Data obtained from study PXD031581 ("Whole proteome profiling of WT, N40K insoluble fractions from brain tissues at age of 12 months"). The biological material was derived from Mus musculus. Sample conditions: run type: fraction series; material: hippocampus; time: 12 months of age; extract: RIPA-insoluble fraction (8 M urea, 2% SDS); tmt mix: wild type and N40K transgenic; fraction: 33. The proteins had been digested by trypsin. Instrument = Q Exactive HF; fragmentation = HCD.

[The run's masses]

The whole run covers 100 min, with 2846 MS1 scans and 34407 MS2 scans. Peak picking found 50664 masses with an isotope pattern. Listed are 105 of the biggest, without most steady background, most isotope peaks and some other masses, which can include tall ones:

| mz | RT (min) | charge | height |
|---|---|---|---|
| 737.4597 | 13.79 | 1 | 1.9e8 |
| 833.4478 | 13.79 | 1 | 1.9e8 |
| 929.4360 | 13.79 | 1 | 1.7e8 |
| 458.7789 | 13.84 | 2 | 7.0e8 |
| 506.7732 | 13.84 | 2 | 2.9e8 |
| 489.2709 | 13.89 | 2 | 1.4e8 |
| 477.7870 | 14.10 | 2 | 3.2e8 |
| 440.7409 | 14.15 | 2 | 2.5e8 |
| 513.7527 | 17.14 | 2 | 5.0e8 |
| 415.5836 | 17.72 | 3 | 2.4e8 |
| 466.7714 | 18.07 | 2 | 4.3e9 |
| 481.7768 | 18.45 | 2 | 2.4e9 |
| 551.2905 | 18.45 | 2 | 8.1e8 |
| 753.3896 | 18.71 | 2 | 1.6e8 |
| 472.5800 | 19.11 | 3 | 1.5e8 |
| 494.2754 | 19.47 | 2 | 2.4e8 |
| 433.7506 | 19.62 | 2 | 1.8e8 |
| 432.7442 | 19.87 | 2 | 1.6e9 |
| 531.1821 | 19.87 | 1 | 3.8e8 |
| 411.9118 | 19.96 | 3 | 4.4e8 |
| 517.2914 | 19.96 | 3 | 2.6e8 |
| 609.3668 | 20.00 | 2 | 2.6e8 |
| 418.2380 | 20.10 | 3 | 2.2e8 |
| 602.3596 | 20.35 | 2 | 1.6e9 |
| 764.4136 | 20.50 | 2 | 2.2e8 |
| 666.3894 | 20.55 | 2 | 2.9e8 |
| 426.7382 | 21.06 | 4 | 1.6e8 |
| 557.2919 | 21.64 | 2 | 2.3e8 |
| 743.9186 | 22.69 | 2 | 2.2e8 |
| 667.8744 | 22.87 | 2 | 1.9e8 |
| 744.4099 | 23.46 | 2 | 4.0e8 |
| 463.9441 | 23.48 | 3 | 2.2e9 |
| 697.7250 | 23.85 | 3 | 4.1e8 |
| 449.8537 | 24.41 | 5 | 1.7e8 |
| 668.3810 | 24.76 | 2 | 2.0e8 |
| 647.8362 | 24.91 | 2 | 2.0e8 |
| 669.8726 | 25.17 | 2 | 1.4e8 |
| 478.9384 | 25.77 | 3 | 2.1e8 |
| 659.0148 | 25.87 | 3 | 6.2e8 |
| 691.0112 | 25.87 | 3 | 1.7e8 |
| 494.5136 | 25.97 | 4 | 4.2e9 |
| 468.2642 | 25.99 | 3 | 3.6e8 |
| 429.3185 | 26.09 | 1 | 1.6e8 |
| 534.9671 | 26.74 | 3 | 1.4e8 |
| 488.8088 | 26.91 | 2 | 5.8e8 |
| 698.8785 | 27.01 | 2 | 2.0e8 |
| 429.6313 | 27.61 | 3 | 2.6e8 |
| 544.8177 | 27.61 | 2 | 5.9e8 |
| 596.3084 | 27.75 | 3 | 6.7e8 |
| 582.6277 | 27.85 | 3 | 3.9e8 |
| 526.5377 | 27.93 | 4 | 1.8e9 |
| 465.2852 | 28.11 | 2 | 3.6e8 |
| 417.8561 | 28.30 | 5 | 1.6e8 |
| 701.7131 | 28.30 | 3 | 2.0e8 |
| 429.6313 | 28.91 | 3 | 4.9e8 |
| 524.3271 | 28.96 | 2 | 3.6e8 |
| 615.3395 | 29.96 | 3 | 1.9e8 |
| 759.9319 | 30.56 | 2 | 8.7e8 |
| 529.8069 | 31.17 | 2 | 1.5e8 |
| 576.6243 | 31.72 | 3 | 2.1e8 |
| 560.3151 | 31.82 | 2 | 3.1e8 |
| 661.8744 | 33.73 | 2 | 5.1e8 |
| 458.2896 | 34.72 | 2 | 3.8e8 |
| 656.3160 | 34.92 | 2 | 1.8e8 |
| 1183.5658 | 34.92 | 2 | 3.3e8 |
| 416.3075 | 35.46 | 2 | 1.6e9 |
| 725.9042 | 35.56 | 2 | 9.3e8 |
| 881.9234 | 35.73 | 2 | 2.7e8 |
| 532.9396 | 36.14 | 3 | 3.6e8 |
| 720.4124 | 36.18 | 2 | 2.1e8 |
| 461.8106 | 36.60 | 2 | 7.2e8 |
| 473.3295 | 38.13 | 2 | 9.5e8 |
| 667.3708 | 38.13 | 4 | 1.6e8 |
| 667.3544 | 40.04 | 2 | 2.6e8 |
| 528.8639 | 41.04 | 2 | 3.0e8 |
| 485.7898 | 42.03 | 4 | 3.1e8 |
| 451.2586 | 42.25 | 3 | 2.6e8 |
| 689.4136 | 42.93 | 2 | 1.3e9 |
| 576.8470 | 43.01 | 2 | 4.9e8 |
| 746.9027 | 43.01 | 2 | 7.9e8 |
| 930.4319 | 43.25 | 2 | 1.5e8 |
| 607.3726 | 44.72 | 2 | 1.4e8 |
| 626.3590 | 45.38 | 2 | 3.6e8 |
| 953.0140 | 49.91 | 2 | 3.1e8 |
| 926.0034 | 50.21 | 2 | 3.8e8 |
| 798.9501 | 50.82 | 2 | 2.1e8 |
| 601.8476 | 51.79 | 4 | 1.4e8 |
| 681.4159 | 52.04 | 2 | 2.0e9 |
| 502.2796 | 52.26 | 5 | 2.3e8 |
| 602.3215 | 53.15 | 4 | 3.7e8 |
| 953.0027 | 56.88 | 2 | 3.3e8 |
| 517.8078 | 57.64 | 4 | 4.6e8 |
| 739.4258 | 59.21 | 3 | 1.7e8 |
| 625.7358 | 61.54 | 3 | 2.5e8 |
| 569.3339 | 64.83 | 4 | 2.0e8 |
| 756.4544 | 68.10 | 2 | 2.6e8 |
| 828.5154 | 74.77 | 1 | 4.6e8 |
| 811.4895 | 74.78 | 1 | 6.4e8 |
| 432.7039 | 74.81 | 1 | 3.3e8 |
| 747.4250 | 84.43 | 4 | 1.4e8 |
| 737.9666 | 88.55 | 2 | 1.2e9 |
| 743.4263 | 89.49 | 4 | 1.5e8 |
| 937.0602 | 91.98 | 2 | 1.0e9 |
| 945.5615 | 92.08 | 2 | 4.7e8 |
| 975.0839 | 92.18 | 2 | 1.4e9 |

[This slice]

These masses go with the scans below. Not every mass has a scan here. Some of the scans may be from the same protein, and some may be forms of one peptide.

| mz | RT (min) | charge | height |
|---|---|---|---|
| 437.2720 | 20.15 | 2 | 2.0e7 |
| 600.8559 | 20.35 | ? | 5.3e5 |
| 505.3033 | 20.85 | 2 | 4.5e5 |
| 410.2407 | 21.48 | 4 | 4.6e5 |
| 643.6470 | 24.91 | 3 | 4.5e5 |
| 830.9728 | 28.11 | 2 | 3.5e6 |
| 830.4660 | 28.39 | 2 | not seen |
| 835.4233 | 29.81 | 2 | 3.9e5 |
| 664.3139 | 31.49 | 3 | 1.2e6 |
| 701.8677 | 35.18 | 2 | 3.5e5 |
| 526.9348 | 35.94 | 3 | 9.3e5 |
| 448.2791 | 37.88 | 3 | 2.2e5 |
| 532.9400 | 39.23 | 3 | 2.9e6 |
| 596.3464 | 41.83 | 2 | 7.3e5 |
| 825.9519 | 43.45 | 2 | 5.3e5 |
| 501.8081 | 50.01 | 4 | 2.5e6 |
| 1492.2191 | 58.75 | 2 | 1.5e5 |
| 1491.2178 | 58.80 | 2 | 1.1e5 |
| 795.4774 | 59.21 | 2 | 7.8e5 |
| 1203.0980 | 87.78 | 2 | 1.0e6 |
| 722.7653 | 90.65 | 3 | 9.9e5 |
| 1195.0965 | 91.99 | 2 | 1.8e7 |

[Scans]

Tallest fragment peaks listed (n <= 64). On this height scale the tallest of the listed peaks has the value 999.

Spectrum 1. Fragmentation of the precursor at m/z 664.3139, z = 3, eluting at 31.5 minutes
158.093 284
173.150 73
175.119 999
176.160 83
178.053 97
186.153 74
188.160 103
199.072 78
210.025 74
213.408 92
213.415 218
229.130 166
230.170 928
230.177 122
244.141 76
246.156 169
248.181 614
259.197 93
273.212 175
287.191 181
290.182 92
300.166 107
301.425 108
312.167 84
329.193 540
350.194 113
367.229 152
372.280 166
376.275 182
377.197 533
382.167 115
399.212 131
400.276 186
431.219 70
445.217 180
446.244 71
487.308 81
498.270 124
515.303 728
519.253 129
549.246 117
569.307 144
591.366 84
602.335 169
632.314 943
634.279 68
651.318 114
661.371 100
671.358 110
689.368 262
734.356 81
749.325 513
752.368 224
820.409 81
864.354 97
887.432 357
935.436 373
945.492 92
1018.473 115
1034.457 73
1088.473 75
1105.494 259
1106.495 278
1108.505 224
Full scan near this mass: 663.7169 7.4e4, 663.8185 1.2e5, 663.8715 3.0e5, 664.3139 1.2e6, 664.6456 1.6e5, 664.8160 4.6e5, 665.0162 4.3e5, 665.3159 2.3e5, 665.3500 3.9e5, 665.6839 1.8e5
Fragment annotation: 158.093: y1-NH3+; 175.119: y1+; 230.170: whole tag; 367.229: b1+; 399.212: b5++; 498.270: b2+; 519.253: y4+; 569.307: b3+; 634.279: y5+
Sequence: [TMT6plex]-HMALDM[Oxidation]GNEIDTQN[Deamidated]R (high); [TMT6plex]-HMALDM[Oxidation]GNEIDTQ[Deamidated]NR (very low)
The fragments leave the site open.

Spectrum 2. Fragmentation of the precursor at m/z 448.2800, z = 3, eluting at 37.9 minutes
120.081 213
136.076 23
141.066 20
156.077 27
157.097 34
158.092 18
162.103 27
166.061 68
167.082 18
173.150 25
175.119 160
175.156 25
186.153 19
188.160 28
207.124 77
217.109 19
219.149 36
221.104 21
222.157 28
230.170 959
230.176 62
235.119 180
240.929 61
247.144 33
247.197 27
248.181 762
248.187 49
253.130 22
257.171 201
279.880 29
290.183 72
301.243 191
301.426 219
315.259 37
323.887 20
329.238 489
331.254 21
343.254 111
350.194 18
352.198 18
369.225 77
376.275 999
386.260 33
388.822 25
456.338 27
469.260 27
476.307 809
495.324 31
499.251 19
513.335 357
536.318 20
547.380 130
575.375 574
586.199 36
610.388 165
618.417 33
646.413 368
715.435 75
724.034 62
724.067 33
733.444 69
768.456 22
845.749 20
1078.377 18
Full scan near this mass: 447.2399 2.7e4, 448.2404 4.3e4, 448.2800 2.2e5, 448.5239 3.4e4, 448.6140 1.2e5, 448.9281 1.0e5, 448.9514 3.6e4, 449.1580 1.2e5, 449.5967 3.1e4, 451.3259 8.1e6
Fragment annotation: 120.081: imm(F); 207.124: int(PH-CO); 219.149: int(FV-CO); 230.170: whole tag; 235.119: int(PH); 247.144: int(FV); 257.171: y2++; 301.243: a1+; 329.238: b1+; 376.275: y1+; 476.307: b2+; 495.324: y2-H2O+; 513.335: y2+; 547.380: a3+; 575.375: b3+; 610.388: y3+; 618.417: a4+; 646.413: b4+; 715.435: b5-H2O+; 733.444: b5+; 768.456: y5+
Sequence: [TMT6plex]-VFVASPHK[TMT6plex] (very high)

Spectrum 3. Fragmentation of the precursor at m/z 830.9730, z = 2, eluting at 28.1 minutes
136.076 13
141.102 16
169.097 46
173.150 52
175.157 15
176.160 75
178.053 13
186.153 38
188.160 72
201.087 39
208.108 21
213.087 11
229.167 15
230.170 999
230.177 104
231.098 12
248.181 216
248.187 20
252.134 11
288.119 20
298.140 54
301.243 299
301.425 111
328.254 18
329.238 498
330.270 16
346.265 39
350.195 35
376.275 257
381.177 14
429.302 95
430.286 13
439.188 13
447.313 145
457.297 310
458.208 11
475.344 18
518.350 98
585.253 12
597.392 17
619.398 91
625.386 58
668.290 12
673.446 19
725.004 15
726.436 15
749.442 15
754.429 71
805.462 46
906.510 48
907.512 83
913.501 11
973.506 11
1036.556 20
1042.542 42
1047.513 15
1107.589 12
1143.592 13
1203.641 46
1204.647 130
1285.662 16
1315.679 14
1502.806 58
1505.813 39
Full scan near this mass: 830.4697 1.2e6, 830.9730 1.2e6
Fragment annotation: 141.102: int(PA-CO); 169.097: int(PA); 201.087: int(AE); 213.087: int(ET-H2O); 230.170: whole tag; 231.098: int(ET); 288.119: int(ETG); 298.140: int(PAE); 301.243: a1+; 329.238: b1+; 376.275: y1+; 429.302: a2+; 430.286: y2-NH3+; 447.313: y2+; 457.297: b2+; 518.350: y3+; 585.253: int(PAETGE); 597.392: a4+; 619.398: y4+; 625.386: b4+; 726.436: a5+; 754.429: b5+; 805.462: y6+; 906.510: y7+; 907.512: y7+ iso1; 1203.641: y10+; 1204.647: y10+ iso1
Sequence: [TMT6plex]-VQPAETGETAAK[TMT6plex] via the M+1 peak (very high)

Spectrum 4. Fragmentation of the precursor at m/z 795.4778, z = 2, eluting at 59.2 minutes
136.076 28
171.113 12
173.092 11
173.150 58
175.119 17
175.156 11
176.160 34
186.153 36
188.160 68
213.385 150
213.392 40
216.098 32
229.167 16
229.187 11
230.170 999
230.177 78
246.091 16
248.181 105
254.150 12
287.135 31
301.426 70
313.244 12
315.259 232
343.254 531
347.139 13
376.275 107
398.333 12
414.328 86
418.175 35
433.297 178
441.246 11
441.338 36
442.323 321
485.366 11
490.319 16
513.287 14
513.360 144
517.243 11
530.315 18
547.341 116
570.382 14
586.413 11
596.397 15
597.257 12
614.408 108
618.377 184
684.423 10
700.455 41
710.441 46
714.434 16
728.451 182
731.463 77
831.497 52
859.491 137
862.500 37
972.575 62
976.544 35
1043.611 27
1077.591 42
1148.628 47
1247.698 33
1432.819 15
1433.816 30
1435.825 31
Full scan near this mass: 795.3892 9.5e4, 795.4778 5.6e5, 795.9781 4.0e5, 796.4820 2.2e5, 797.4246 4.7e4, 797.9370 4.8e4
Fragment annotation: 171.113: int(VA); 173.092: int(AT); 216.098: int(TN); 230.170: whole tag; 246.091: int(NM); 287.135: int(ATN); 315.259: a1+; 343.254: b1+; 347.139: int(TNM); 376.275: y1+; 414.328: a2+; 418.175: int(ATNM); 433.297: y2+; 442.323: b2+; 485.366: a3+; 513.360: b3+; 530.315: y3-NH3+; 547.341: y3+; 586.413: a4+; 596.397: b4-H2O+; 614.408: b4+; 618.377: y4+; 700.455: a5+; 710.441: b5-H2O+; 714.434: y5-NH3+; 728.451: b5+; 731.463: y5+; 831.497: a6+; 859.491: b6+; 862.500: y6+; 972.575: b7+; 976.544: y7+; 1043.611: b8+; 1077.591: y8+; 1148.628: y9+; 1247.698: y10+
Sequence: [TMT6plex]-LVATNMIANGK[TMT6plex] (very high)

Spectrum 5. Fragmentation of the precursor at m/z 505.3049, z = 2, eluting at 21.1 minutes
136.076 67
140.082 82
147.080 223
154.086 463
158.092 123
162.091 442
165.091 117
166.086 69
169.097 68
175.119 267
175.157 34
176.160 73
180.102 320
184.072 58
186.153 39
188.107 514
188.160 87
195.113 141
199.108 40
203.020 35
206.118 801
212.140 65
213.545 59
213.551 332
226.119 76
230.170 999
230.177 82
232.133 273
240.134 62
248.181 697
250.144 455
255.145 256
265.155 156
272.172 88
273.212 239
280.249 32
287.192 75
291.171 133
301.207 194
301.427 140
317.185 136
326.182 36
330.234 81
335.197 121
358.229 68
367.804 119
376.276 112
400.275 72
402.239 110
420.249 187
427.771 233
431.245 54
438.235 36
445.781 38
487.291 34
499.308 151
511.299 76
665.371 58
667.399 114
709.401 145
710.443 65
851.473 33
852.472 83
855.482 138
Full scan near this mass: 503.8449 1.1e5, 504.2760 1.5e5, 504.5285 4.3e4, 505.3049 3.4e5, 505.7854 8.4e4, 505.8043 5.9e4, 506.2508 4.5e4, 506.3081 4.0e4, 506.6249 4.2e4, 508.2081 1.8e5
Fragment annotation: 158.092: y1-NH3+; 175.119: y1+; 230.170: whole tag; 255.145: y2-NH3+; 272.172: y2+; 273.212: a1+; 301.207: b1+; 326.182: y3-NH3+; 499.308: b3+; 511.299: y5+; 667.399: b5+; 709.401: y7+
Sequence: [TMT6plex]-APTPAAPR (very high)

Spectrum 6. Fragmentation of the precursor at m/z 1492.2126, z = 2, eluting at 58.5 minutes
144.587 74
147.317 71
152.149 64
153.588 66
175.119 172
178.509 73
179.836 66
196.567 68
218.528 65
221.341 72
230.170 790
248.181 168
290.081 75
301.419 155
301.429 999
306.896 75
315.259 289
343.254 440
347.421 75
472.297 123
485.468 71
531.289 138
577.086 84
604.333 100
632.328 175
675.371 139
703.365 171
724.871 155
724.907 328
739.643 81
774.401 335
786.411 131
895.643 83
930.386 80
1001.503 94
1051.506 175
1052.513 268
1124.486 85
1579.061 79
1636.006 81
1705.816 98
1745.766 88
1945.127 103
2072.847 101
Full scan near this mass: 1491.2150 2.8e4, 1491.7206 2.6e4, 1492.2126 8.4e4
Fragment annotation: 175.119: y1+; 230.170: whole tag; 315.259: a1+; 343.254: b1+; 472.297: b2+; 531.289: y5+; 604.333: a3+; 632.328: b3+; 675.371: a4+; 703.365: b4+; 774.401: b5+; 786.411: y8+; 1001.503: y10+; 1051.506: b7+; 1052.513: b7+ iso1; 1705.816: y16+
Sequence: [TMT6plex]-IEC[Carbamidomethyl]AAYNPEPYLSN[Deamidated]ESQPASPSTAR via the M+1 peak (low); [TMT6plex]-IEC[Carbamidomethyl]AAYNPEPYLSNESQPASPSTAR via the M+2 peak (very low)
The extra dalton could be deamidation or an isotope peak.

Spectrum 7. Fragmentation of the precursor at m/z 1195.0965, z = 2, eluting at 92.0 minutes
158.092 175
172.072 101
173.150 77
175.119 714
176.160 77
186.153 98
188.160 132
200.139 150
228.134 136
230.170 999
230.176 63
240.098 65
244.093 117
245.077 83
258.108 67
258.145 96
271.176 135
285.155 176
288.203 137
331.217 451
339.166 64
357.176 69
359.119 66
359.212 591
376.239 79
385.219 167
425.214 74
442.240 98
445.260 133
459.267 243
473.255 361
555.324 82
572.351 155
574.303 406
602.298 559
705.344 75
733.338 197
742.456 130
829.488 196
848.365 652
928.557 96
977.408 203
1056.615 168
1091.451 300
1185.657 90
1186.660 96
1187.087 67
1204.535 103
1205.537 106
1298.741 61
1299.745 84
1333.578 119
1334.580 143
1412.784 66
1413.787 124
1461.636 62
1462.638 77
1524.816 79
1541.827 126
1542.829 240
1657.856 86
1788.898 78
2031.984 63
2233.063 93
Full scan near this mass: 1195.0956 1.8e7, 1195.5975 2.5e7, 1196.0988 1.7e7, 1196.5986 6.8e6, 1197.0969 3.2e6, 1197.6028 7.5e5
Fragment annotation: 158.092: y1-NH3+; 172.072: int(GN); 175.119: y1+; 200.139: int(NL-CO); 228.134: int(NL); 230.170: whole tag; 240.098: int(EQ-H2O); 244.093: int(NE); 245.077: int(DE); 258.108: int(EQ); 258.145: int(SGI); 271.176: y2-NH3+; 285.155: int(IGN); 288.203: y2+; 331.217: a1+; 339.166: int(ENL-H2O); 357.176: int(ENL); 359.119: int(DEN); 359.212: b1+; 385.219: y3-NH3+; 442.240: y4-NH3+; 445.260: a2+; 459.267: y4+; 473.255: b2+; 555.324: y5-NH3+; 572.351: y5+; 574.303: a3+; 602.298: b3+; 705.344: a4+; 733.338: b4+; 742.456: y7+; 829.488: y8+; 848.365: b5+; 928.557: y9+; 977.408: b6+; 1056.615: y10+; 1091.451: b7+; 1185.657: y11+; 1186.660: y11+ iso1; 1204.535: b8+; 1205.537: b8+ iso1; 1298.741: y12+; 1299.745: y12+ iso1; 1333.578: b9+; 1334.580: b9+ iso1; 1412.784: y13+; 1461.636: b10+; 1462.638: b10+ iso1; 1541.827: y14+
Sequence: [TMT6plex]-ENEMDENLEQVSGIIGNLR (very high)

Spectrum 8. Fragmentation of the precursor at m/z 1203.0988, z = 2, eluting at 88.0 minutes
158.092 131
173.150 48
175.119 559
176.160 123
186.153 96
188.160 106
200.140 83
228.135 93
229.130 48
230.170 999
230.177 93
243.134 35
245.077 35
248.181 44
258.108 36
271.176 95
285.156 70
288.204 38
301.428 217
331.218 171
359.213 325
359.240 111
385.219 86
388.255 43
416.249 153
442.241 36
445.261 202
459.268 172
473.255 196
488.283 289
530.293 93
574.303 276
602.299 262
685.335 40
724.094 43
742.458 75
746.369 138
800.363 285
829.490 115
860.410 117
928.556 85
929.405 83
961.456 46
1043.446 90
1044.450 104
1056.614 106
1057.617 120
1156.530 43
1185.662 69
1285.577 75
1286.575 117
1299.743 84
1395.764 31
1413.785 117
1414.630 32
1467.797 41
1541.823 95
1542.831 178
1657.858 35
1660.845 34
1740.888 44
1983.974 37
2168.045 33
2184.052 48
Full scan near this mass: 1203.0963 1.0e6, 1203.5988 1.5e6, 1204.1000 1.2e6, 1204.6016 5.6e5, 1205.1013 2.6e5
Relative to scan 7, this peptide measures about 16.00 Da heavier. The peaks in common include that scan's y2+, y4+, y7+, y8+, y9+, y10+, y11+ and y14+.
Fragment annotation: 158.092: y1-NH3+; 175.119: y1+; 230.170: whole tag; 271.176: y2-NH3+; 285.156: int(IGN); 288.204: y2+; 331.218: a1+; 359.213: b1+; 385.219: y3-NH3+; 442.241: y4-NH3+; 445.261: a2+; 459.268: y4+; 473.255: b2+; 574.303: a3+; 602.299: b3+; 685.335: b4-CH4SO+; 742.458: y7+; 800.363: b5-CH4SO+; 829.490: y8+; 928.556: y9+; 929.405: b6-CH4SO+; 1043.446: b7-CH4SO+; 1044.450: b7-CH4SO+ iso1; 1056.614: y10+; 1057.617: y10+ iso1; 1156.530: b8-CH4SO+; 1185.662: y11+; 1285.577: b9-CH4SO+; 1286.575: b9-CH4SO+ iso1; 1395.764: y13-NH3+; 1541.823: y14+
Sequence: [TMT6plex]-ENEM[Oxidation]DENLEQVSGIIGNLR (very high)

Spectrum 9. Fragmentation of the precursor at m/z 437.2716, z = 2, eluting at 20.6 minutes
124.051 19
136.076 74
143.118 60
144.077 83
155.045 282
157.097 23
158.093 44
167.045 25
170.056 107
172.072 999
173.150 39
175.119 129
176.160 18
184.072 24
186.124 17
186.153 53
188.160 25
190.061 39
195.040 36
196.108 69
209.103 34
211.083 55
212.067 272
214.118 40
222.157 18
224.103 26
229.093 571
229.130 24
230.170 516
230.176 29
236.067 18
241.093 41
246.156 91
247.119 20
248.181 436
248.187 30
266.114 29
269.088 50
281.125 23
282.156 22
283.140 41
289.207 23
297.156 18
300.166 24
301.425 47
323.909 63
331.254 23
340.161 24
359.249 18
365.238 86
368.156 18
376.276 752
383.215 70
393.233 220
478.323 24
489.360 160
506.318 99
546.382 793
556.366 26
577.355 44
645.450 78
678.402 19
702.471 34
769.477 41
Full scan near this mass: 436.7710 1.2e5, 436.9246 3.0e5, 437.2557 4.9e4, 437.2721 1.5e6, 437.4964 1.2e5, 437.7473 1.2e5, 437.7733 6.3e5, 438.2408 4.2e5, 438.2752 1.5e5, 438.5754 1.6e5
Fragment annotation: 144.077: a2+; 155.045: b2-NH3+; 157.097: int(GV); 172.072: b2+; 211.083: b3-H2O+; 212.067: b3-NH3+; 214.118: int(GGV); 229.093: b3+; 230.170: whole tag; 359.249: y1-NH3+; 368.156: b5-NH3+; 376.276: y1+; 489.360: y2+; 546.382: y3+; 645.450: y4+; 702.471: y5+
Sequence: NGGVGIK[TMT6plex] (very high)

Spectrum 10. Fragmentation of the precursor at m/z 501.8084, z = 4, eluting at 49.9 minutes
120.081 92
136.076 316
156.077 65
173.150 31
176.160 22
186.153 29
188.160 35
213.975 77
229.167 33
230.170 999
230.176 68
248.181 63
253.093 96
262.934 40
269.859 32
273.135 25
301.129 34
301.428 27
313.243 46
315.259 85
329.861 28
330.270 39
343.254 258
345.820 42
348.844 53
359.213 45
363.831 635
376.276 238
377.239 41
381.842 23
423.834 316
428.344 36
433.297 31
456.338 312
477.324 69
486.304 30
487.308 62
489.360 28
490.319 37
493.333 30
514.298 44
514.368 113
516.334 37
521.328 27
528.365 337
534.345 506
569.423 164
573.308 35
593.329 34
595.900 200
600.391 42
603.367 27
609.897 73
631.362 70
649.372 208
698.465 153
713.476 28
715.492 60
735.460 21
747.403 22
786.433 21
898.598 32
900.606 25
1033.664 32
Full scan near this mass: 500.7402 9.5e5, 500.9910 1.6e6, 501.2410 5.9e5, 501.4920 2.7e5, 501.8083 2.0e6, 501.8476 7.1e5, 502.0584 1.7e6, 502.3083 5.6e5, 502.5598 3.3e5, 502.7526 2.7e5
Fragment annotation: 136.076: imm(Y); 230.170: whole tag; 253.093: int(HD); 273.135: int(YH-CO); 301.129: int(YH); 315.259: a1+; 343.254: b1+; 376.276: y1+; 428.344: a2+; 456.338: b2+; 477.324: y2+; 487.308: int(EK[TMT6plex]); 493.333: int(K[TMT6plex]Y-CO); 516.334: y3-H2O+; 521.328: int(K[TMT6plex]Y); 528.365: b5++; 534.345: y3+; 569.423: b3+; 600.391: int(LEK[TMT6plex]); 609.897: b6++; 631.362: y4-H2O+; 649.372: y4+; 698.465: b4+; 713.476: int(ILEK[TMT6plex]); 786.433: y5+
Sequence: [TMT6plex]-LILEK[TMT6plex]YHDGTK[TMT6plex] (very high)

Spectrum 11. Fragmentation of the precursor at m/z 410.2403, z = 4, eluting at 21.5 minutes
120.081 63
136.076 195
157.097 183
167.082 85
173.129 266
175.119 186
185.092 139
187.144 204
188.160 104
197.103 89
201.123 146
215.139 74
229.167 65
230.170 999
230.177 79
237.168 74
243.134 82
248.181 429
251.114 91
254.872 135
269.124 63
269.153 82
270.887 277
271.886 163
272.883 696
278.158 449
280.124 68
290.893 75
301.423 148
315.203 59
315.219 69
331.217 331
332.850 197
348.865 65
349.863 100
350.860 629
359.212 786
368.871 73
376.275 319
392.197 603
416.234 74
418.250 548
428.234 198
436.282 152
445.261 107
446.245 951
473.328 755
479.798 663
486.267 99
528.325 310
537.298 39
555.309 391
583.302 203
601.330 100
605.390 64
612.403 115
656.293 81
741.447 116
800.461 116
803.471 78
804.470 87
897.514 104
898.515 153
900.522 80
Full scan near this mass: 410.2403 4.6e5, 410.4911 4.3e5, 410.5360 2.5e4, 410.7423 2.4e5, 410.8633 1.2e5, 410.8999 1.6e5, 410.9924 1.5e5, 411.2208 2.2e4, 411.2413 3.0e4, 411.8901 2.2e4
Fragment annotation: 157.097: int(PS-CO); 167.082: int(PS-H2O); 173.129: int(SL-CO); 185.092: int(PS); 201.123: int(SL); 215.139: int(LE-CO); 230.170: whole tag; 237.168: y2++; 243.134: int(LE); 315.219: y3++; 331.217: a1+; 359.212: b1+; 376.275: y1+; 418.250: a2+; 428.234: b2-H2O+; 436.282: y5++; 446.245: b2+; 473.328: y2+; 479.798: y6++; 486.267: int(SLER); 528.325: y7++; 555.309: a3+; 583.302: b3+; 612.403: y3-NH3+; 741.447: y4-NH3+
Sequence: [TMT6plex]-ESHPSLERPK[TMT6plex] (very high)

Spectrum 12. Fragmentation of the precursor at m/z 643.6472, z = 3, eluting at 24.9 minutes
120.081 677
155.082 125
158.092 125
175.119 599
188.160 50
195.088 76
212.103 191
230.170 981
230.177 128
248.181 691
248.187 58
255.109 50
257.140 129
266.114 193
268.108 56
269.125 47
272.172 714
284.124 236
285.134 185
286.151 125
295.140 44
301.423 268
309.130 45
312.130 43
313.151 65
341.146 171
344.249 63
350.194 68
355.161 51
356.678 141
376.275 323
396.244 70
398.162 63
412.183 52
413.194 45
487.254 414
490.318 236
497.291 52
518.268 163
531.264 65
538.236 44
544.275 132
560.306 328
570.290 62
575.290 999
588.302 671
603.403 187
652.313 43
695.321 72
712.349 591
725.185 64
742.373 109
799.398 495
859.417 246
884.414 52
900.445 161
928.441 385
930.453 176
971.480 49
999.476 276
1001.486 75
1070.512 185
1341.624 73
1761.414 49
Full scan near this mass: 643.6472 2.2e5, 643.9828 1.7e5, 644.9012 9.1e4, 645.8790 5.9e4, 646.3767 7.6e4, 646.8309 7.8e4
Fragment annotation: 120.081: imm(F); 155.082: int(PG); 158.092: y1-NH3+; 175.119: y1+; 195.088: int(HG); 212.103: int(PGG); 230.170: whole tag; 257.140: int(FH-CO); 285.134: int(FH); 286.151: y2-NH3+; 309.130: int(HGN); 313.151: int(TPGG); 341.146: int(PGGE); 356.678: y6++; 412.183: int(PGGEA); 413.194: int(AFHG); 487.254: b2+; 518.268: y4+; 560.306: a3+; 570.290: b3-H2O+; 575.290: y5+; 588.302: b3+; 695.321: y6-NH3+; 712.349: y6+; 742.373: b5+; 799.398: b6+; 859.417: y7+; 900.445: a7+; 928.441: b7+; 930.453: y8+; 971.480: a8+; 999.476: b8+; 1001.486: y9+; 1070.512: b9+; 1341.624: y13+
Sequence: [TMT6plex]-PC[Carbamidomethyl]TPGGEAAFHGNTQR (very high)

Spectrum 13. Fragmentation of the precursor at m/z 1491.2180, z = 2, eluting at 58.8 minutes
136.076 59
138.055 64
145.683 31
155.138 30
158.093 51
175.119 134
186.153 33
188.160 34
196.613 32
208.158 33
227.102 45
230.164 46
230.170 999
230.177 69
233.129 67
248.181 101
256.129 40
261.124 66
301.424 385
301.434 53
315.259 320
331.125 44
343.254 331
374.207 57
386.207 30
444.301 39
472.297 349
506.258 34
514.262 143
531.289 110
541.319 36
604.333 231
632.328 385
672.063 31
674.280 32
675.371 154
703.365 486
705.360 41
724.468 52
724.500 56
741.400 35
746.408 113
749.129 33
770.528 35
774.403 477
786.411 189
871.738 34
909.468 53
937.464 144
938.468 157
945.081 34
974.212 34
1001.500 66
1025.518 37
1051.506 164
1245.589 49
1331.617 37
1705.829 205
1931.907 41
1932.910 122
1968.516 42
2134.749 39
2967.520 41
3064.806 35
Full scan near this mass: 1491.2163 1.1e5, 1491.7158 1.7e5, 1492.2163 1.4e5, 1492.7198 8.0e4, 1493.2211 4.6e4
Fragment annotation: 136.076: imm(Y); 158.093: y1-NH3+; 175.119: y1+; 227.102: int(PE); 230.170: whole tag; 233.129: int(PY-CO); 256.129: int(PAS); 261.124: int(PY); 315.259: a1+; 331.125: int(SNE); 343.254: b1+; 374.207: int(PYL); 444.301: a2+; 472.297: b2+; 514.262: y5-NH3+; 531.289: y5+; 604.333: a3+; 632.328: b3+; 675.371: a4+; 703.365: b4+; 746.408: a5+; 774.403: b5+; 786.411: y8+; 909.468: a6+; 937.464: b6+; 938.468: b6+ iso1; 1001.500: y10+; 1051.506: b7+; 1331.617: y13+
Sequence: [TMT6plex]-IEC[Carbamidomethyl]AAYNPEPYLSNESQPASPSTAR (very high)

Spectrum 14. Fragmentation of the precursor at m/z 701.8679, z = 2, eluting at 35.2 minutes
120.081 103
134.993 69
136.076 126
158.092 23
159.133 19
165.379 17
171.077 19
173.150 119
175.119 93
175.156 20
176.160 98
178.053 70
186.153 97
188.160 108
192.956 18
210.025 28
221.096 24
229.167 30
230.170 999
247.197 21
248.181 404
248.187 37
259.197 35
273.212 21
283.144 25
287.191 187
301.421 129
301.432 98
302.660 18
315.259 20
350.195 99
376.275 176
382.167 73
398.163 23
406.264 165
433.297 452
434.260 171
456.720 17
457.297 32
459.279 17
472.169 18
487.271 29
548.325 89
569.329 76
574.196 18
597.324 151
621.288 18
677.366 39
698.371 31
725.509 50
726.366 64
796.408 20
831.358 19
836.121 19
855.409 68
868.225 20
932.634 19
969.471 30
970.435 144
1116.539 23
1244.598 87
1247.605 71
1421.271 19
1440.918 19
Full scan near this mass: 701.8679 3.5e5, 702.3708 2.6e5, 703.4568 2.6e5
Fragment annotation: 120.081: imm(F); 136.076: imm(Y); 230.170: whole tag; 259.197: a1+; 287.191: b1+; 376.275: y1+; 406.264: a2+; 433.297: y2+; 434.260: b2+; 548.325: y3+; 569.329: a3+; 597.324: b3+; 677.366: y4+; 698.371: a4+; 726.366: b4+; 855.409: b5+; 969.471: y6+; 970.435: b6+; 1116.539: y7+
Sequence: [TMT6plex]-GFYEEDGK[TMT6plex] (very high)

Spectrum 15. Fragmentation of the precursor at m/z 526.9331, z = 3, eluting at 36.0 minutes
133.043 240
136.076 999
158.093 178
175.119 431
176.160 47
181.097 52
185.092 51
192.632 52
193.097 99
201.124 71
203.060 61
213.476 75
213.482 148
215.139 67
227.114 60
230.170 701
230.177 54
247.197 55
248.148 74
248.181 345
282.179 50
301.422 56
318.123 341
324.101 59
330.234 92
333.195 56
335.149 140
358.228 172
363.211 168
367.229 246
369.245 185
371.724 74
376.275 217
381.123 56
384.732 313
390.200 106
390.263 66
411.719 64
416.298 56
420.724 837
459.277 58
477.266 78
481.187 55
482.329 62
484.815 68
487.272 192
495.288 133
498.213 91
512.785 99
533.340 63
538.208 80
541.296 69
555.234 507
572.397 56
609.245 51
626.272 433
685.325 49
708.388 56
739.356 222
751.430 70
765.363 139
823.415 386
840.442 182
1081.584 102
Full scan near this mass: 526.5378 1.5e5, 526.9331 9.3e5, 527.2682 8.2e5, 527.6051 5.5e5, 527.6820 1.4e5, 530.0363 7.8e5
Fragment annotation: 133.043: imm(C(cam)); 136.076: imm(Y); 158.093: y1-NH3+; 175.119: y1+; 230.170: whole tag; 318.123: y2-NH3+; 324.101: int(YC[Carbamidomethyl]); 335.149: y2+; 363.211: b4++; 381.123: int(GYC[Carbamidomethyl]); 411.719: b5-H2O++; 420.724: b5++; 477.266: b6++; 481.187: y3-NH3+; 482.329: b2-NH3+; 498.213: y3+; 512.785: b7++; 538.208: y4-NH3+; 541.296: b8++; 555.234: y4+; 609.245: y5-NH3+; 626.272: y5+; 708.388: b4-NH3+; 739.356: y6+; 823.415: b5-NH3+; 840.442: b5+; 1081.584: b8+
Sequence: [TMT6plex]-RLD[Dehydrated]EDLAGYC[Carbamidomethyl]R (moderate); [TMT6plex]-RLDE[Dehydrated]DLAGYC[Carbamidomethyl]R (very low)
The fragments leave the site open.

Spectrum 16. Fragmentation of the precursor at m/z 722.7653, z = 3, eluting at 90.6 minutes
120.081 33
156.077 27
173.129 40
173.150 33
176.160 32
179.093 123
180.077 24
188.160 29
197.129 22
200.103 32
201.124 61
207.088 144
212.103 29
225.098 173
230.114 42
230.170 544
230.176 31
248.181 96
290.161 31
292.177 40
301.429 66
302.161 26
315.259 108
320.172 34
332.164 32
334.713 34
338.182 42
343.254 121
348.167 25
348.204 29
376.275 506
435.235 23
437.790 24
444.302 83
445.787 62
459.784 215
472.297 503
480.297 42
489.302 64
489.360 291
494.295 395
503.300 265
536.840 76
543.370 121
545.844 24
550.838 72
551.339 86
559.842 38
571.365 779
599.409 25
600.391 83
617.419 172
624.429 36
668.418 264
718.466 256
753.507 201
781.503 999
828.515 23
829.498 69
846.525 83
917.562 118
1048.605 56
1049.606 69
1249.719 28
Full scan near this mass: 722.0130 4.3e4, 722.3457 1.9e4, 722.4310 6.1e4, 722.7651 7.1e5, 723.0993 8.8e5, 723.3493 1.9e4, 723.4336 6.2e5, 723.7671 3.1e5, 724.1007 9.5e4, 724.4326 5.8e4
Fragment annotation: 173.129: int(SL-CO); 197.129: int(VP); 200.103: int(AQ); 201.124: int(SL); 207.088: int(HS-H2O); 212.103: int(QT-H2O); 225.098: int(HS); 230.114: int(QT); 230.170: whole tag; 315.259: a1+; 320.172: int(LHS-H2O); 332.164: int(SLM); 338.182: int(LHS); 343.254: b1+; 348.204: int(PLH); 376.275: y1+; 435.235: int(PLHS); 444.302: a2+; 459.784: b6++; 472.297: b2+; 489.360: y2+; 494.295: b7-H2O++; 503.300: b7++; 543.370: a3+; 550.838: b8-H2O++; 551.339: b8-H2O++ iso1; 559.842: b8++; 571.365: b3+; 599.409: y3-H2O+; 600.391: y3-NH3+; 617.419: y3+; 668.418: b4+; 718.466: y4+; 753.507: a5+; 781.503: b5+; 828.515: y5-H2O+; 829.498: y5-NH3+; 846.525: y5+; 917.562: y6+; 1048.605: y7+; 1049.606: y7+ iso1; 1249.719: b9+
Sequence: [TMT6plex]-IEVPLHSLMAQTQLK[TMT6plex] (very high)

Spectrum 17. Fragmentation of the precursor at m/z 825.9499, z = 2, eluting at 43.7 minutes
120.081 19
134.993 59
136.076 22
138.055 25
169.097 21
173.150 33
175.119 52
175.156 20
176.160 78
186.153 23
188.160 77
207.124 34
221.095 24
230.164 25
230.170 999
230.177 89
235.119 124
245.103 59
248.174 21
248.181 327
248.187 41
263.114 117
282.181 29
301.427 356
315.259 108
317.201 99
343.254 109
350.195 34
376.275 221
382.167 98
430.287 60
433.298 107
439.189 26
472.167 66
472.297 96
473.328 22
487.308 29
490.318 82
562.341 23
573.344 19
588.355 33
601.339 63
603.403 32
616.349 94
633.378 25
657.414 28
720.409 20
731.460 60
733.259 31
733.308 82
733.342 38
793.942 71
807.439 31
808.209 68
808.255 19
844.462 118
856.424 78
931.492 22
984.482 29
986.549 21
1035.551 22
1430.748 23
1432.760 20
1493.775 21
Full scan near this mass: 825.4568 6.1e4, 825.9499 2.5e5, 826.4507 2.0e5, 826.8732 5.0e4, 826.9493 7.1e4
Fragment annotation: 230.170: whole tag; 317.201: b1+; 376.275: y1+; 430.287: b2+; 433.298: y2+; 487.308: b3+; 562.341: y3+; 588.355: a4+; 616.349: b4+; 633.378: y4+; 720.409: y5+; 807.439: y6+; 844.462: b6+; 931.492: b7+; 1035.551: y8+
Sequence: [TMT6plex]-SLGELDSSAEGK[TMT6plex] (very high)

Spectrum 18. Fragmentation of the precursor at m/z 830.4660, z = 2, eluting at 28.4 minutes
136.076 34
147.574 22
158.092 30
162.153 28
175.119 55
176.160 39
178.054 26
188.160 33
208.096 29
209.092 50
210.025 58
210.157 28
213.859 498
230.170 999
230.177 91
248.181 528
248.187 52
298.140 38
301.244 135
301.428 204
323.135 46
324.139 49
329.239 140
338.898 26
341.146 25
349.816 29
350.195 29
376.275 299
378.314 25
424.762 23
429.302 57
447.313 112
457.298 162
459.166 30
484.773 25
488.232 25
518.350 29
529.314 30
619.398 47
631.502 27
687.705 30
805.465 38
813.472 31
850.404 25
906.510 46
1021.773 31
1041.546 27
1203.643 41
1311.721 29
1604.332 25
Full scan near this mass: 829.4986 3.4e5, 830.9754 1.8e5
Fragment annotation: 230.170: whole tag; 298.140: int(PAE); 301.244: a1+; 329.239: b1+; 376.275: y1+; 429.302: a2+; 447.313: y2+; 457.298: b2+; 518.350: y3+; 619.398: y4+; 805.465: y6+; 906.510: y7+; 1041.546: b8+; 1203.643: y10+
Sequence: [TMT6plex]-VQPAETGETAAK[TMT6plex] (high)

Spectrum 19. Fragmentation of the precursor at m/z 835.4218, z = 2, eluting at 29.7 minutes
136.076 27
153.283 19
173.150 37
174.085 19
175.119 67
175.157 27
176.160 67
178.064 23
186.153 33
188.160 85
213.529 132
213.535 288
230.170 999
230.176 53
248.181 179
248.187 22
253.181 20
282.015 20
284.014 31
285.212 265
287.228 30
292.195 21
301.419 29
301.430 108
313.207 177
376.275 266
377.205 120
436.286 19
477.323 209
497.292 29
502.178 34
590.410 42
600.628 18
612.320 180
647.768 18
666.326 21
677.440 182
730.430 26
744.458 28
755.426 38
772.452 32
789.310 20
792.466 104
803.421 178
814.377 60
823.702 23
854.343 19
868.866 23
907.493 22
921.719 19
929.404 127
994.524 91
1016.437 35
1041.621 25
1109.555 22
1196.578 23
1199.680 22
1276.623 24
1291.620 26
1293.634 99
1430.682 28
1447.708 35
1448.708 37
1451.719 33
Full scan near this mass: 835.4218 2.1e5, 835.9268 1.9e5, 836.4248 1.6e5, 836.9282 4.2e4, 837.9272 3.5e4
Fragment annotation: 230.170: whole tag; 376.275: y1+; 377.205: b1+; 477.323: y2+; 497.292: b3-CH4SO+; 502.178: int(PSDSD); 590.410: y3+; 612.320: b4-CH4SO+; 677.440: y4+; 792.466: y5+; 803.421: parent-CH4SO++; 814.377: b6-CH4SO+; 907.493: y6+; 929.404: b7-CH4SO+; 994.524: y7+; 1016.437: b8-CH4SO+; 1109.555: y8+; 1196.578: y9+; 1293.634: y10+
Sequence: [TMT6plex]-M[Oxidation]PSDSDDSLTK[TMT6plex] (very high)

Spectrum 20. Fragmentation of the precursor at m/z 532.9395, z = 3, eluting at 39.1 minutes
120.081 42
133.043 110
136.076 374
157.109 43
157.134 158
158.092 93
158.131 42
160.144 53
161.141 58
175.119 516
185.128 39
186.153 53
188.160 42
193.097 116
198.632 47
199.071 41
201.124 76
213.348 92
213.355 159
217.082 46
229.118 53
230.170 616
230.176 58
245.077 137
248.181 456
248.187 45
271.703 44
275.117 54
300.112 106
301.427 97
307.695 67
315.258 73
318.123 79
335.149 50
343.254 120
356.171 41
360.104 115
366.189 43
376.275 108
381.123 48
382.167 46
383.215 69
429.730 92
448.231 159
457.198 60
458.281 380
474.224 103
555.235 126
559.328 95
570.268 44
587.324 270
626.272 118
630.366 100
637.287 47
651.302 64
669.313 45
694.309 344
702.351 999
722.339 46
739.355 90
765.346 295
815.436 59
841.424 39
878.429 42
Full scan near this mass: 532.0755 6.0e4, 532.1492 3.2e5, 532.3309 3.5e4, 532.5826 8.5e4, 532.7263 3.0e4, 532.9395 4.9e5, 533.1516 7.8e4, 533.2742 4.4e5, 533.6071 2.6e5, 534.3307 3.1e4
Fragment annotation: 133.043: imm(C(cam)); 136.076: imm(Y); 157.109: y1-H2O+; 157.134: int(LA-CO); 158.092: y1-NH3+; 175.119: y1+; 185.128: int(LA); 201.124: int(DL-CO); 217.082: int(DE-CO); 229.118: int(DL); 230.170: whole tag; 245.077: int(DE); 315.258: a1+; 343.254: b1+; 356.171: y5++; 360.104: int(DED); 381.123: int(GYC[Carbamidomethyl]); 448.231: y7++; 458.281: b2+; 474.224: y3-NH3+; 559.328: a3+; 570.268: y9++; 587.324: b3+; 637.287: y4-NH3+; 694.309: y5-NH3+; 702.351: b4+; 765.346: y6-NH3+; 815.436: b5+; 878.429: y7-NH3+
Sequence: [TMT6plex]-LDEDLAGYC[Carbamidomethyl]RR (very high)

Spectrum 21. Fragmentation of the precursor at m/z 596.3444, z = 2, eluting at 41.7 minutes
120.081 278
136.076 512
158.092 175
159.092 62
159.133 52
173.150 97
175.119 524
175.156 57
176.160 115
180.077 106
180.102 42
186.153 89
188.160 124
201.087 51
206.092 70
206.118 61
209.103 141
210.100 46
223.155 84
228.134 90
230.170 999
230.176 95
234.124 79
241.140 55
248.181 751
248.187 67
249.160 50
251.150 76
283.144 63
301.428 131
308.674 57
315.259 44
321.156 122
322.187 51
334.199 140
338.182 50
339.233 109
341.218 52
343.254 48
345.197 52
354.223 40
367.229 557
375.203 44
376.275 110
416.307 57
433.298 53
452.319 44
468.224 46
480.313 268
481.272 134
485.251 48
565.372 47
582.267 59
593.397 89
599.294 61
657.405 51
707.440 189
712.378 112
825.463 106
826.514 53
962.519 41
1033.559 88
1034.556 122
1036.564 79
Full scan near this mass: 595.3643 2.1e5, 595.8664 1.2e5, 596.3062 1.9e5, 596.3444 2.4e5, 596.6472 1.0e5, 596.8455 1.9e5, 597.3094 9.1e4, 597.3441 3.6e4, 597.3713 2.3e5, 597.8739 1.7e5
Fragment annotation: 120.081: imm(F); 136.076: imm(Y); 158.092: y1-NH3+; 175.119: y1+; 228.134: int(LN); 230.170: whole tag; 321.156: y2-NH3+; 338.182: y2+; 339.233: a1+; 341.218: int(ILN); 354.223: b4++; 367.229: b1+; 375.203: int(LNF); 452.319: a2+; 468.224: y3-NH3+; 480.313: b2+; 485.251: y3+; 582.267: y4-NH3+; 593.397: b3+; 599.294: y4+; 707.440: b4+; 712.378: y5+; 825.463: y6+
Sequence: [TMT6plex]-HILNFYR (very high)

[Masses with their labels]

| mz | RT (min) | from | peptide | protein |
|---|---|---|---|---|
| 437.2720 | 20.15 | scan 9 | NGGVGIK[TMT6plex] | Hsph1 |
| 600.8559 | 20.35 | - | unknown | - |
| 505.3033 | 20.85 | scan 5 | [TMT6plex]-APTPAAPR | Mtcl1 |
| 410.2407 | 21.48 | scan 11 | [TMT6plex]-ESHPSLERPK[TMT6plex] | Erich5 |
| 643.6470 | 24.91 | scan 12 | [TMT6plex]-PC[Carbamidomethyl]TPGGEAAFHGNTQR | Erich5 |
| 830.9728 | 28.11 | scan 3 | [TMT6plex]-VQPAETGETAAK[TMT6plex] via the M+1 peak | Erich5 |
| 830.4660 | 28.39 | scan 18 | [TMT6plex]-VQPAETGETAAK[TMT6plex] | Erich5 |
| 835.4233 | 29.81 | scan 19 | [TMT6plex]-M[Oxidation]PSDSDDSLTK[TMT6plex] | Ralgapa1 (or a close relative) |
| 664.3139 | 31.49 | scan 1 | [TMT6plex]-HMALDM[Oxidation]GNEIDTQN[Deamidated]R (site uncertain) | Snap25 |
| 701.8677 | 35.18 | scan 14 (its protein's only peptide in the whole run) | [TMT6plex]-GFYEEDGK[TMT6plex] | Kndc1 (rests on one peptide) |
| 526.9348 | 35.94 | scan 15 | [TMT6plex]-RLD[Dehydrated]EDLAGYC[Carbamidomethyl]R (site uncertain) | Cnp |
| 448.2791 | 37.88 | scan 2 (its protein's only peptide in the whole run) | [TMT6plex]-VFVASPHK[TMT6plex] | Cab39l (rests on one peptide) |
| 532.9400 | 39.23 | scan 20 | [TMT6plex]-LDEDLAGYC[Carbamidomethyl]RR | Cnp |
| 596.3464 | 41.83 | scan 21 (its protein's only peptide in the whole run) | [TMT6plex]-HILNFYR | Kcnd2 (rests on one peptide) |
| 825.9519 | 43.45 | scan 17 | [TMT6plex]-SLGELDSSAEGK[TMT6plex] | Mtcl1 |
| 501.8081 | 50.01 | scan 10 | [TMT6plex]-LILEK[TMT6plex]YHDGTK[TMT6plex] | Cnp |
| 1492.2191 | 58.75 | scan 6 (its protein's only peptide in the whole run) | [TMT6plex]-IEC[Carbamidomethyl]AAYNPEPYLSN[Deamidated]ESQPASPSTAR via the M+1 peak (uncertain) | Arhgef10 (rests on one peptide) |
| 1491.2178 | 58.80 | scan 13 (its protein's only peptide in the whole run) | [TMT6plex]-IEC[Carbamidomethyl]AAYNPEPYLSNESQPASPSTAR | Arhgef10 (rests on one peptide) |
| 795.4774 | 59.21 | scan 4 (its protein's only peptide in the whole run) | [TMT6plex]-LVATNMIANGK[TMT6plex] | Wdr11 (rests on one peptide) |
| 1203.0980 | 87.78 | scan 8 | [TMT6plex]-ENEM[Oxidation]DENLEQVSGIIGNLR | Snap25 |
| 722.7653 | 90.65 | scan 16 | [TMT6plex]-IEVPLHSLMAQTQLK[TMT6plex] | Hsph1 |
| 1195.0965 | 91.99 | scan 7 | [TMT6plex]-ENEMDENLEQVSGIIGNLR | Snap25 |

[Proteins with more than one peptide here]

- Scans 1, 7 and 8: 2 peptides of Synaptosomal-associated protein 25 (Snap25, P60879). These scans cover residues 143-176 of its 206 residues.
- Scans 3, 11, 12 and 18: 3 peptides of Glutamate-rich protein 5 (Erich5, Q8K0S2). These scans cover residues 42-67 and 291-302 of its 362 residues.
- Scans 5 and 17: 2 peptides of Microtubule cross-linking factor 1 (Mtcl1, Q3UHU5). These scans cover residues 66-73 and 1187-1198 of its 1945 residues.
- Scans 9 and 16: 2 peptides of Heat shock protein 105 kDa (Hsph1, Q61699). These scans cover residues 96-102 and 317-331 of its 858 residues.
- Scans 10, 15 and 20: 3 peptides of 2',3'-cyclic-nucleotide 3'-phosphodiesterase (Cnp, P16330). These scans cover residues 69-79 and 102-113 of its 420 residues.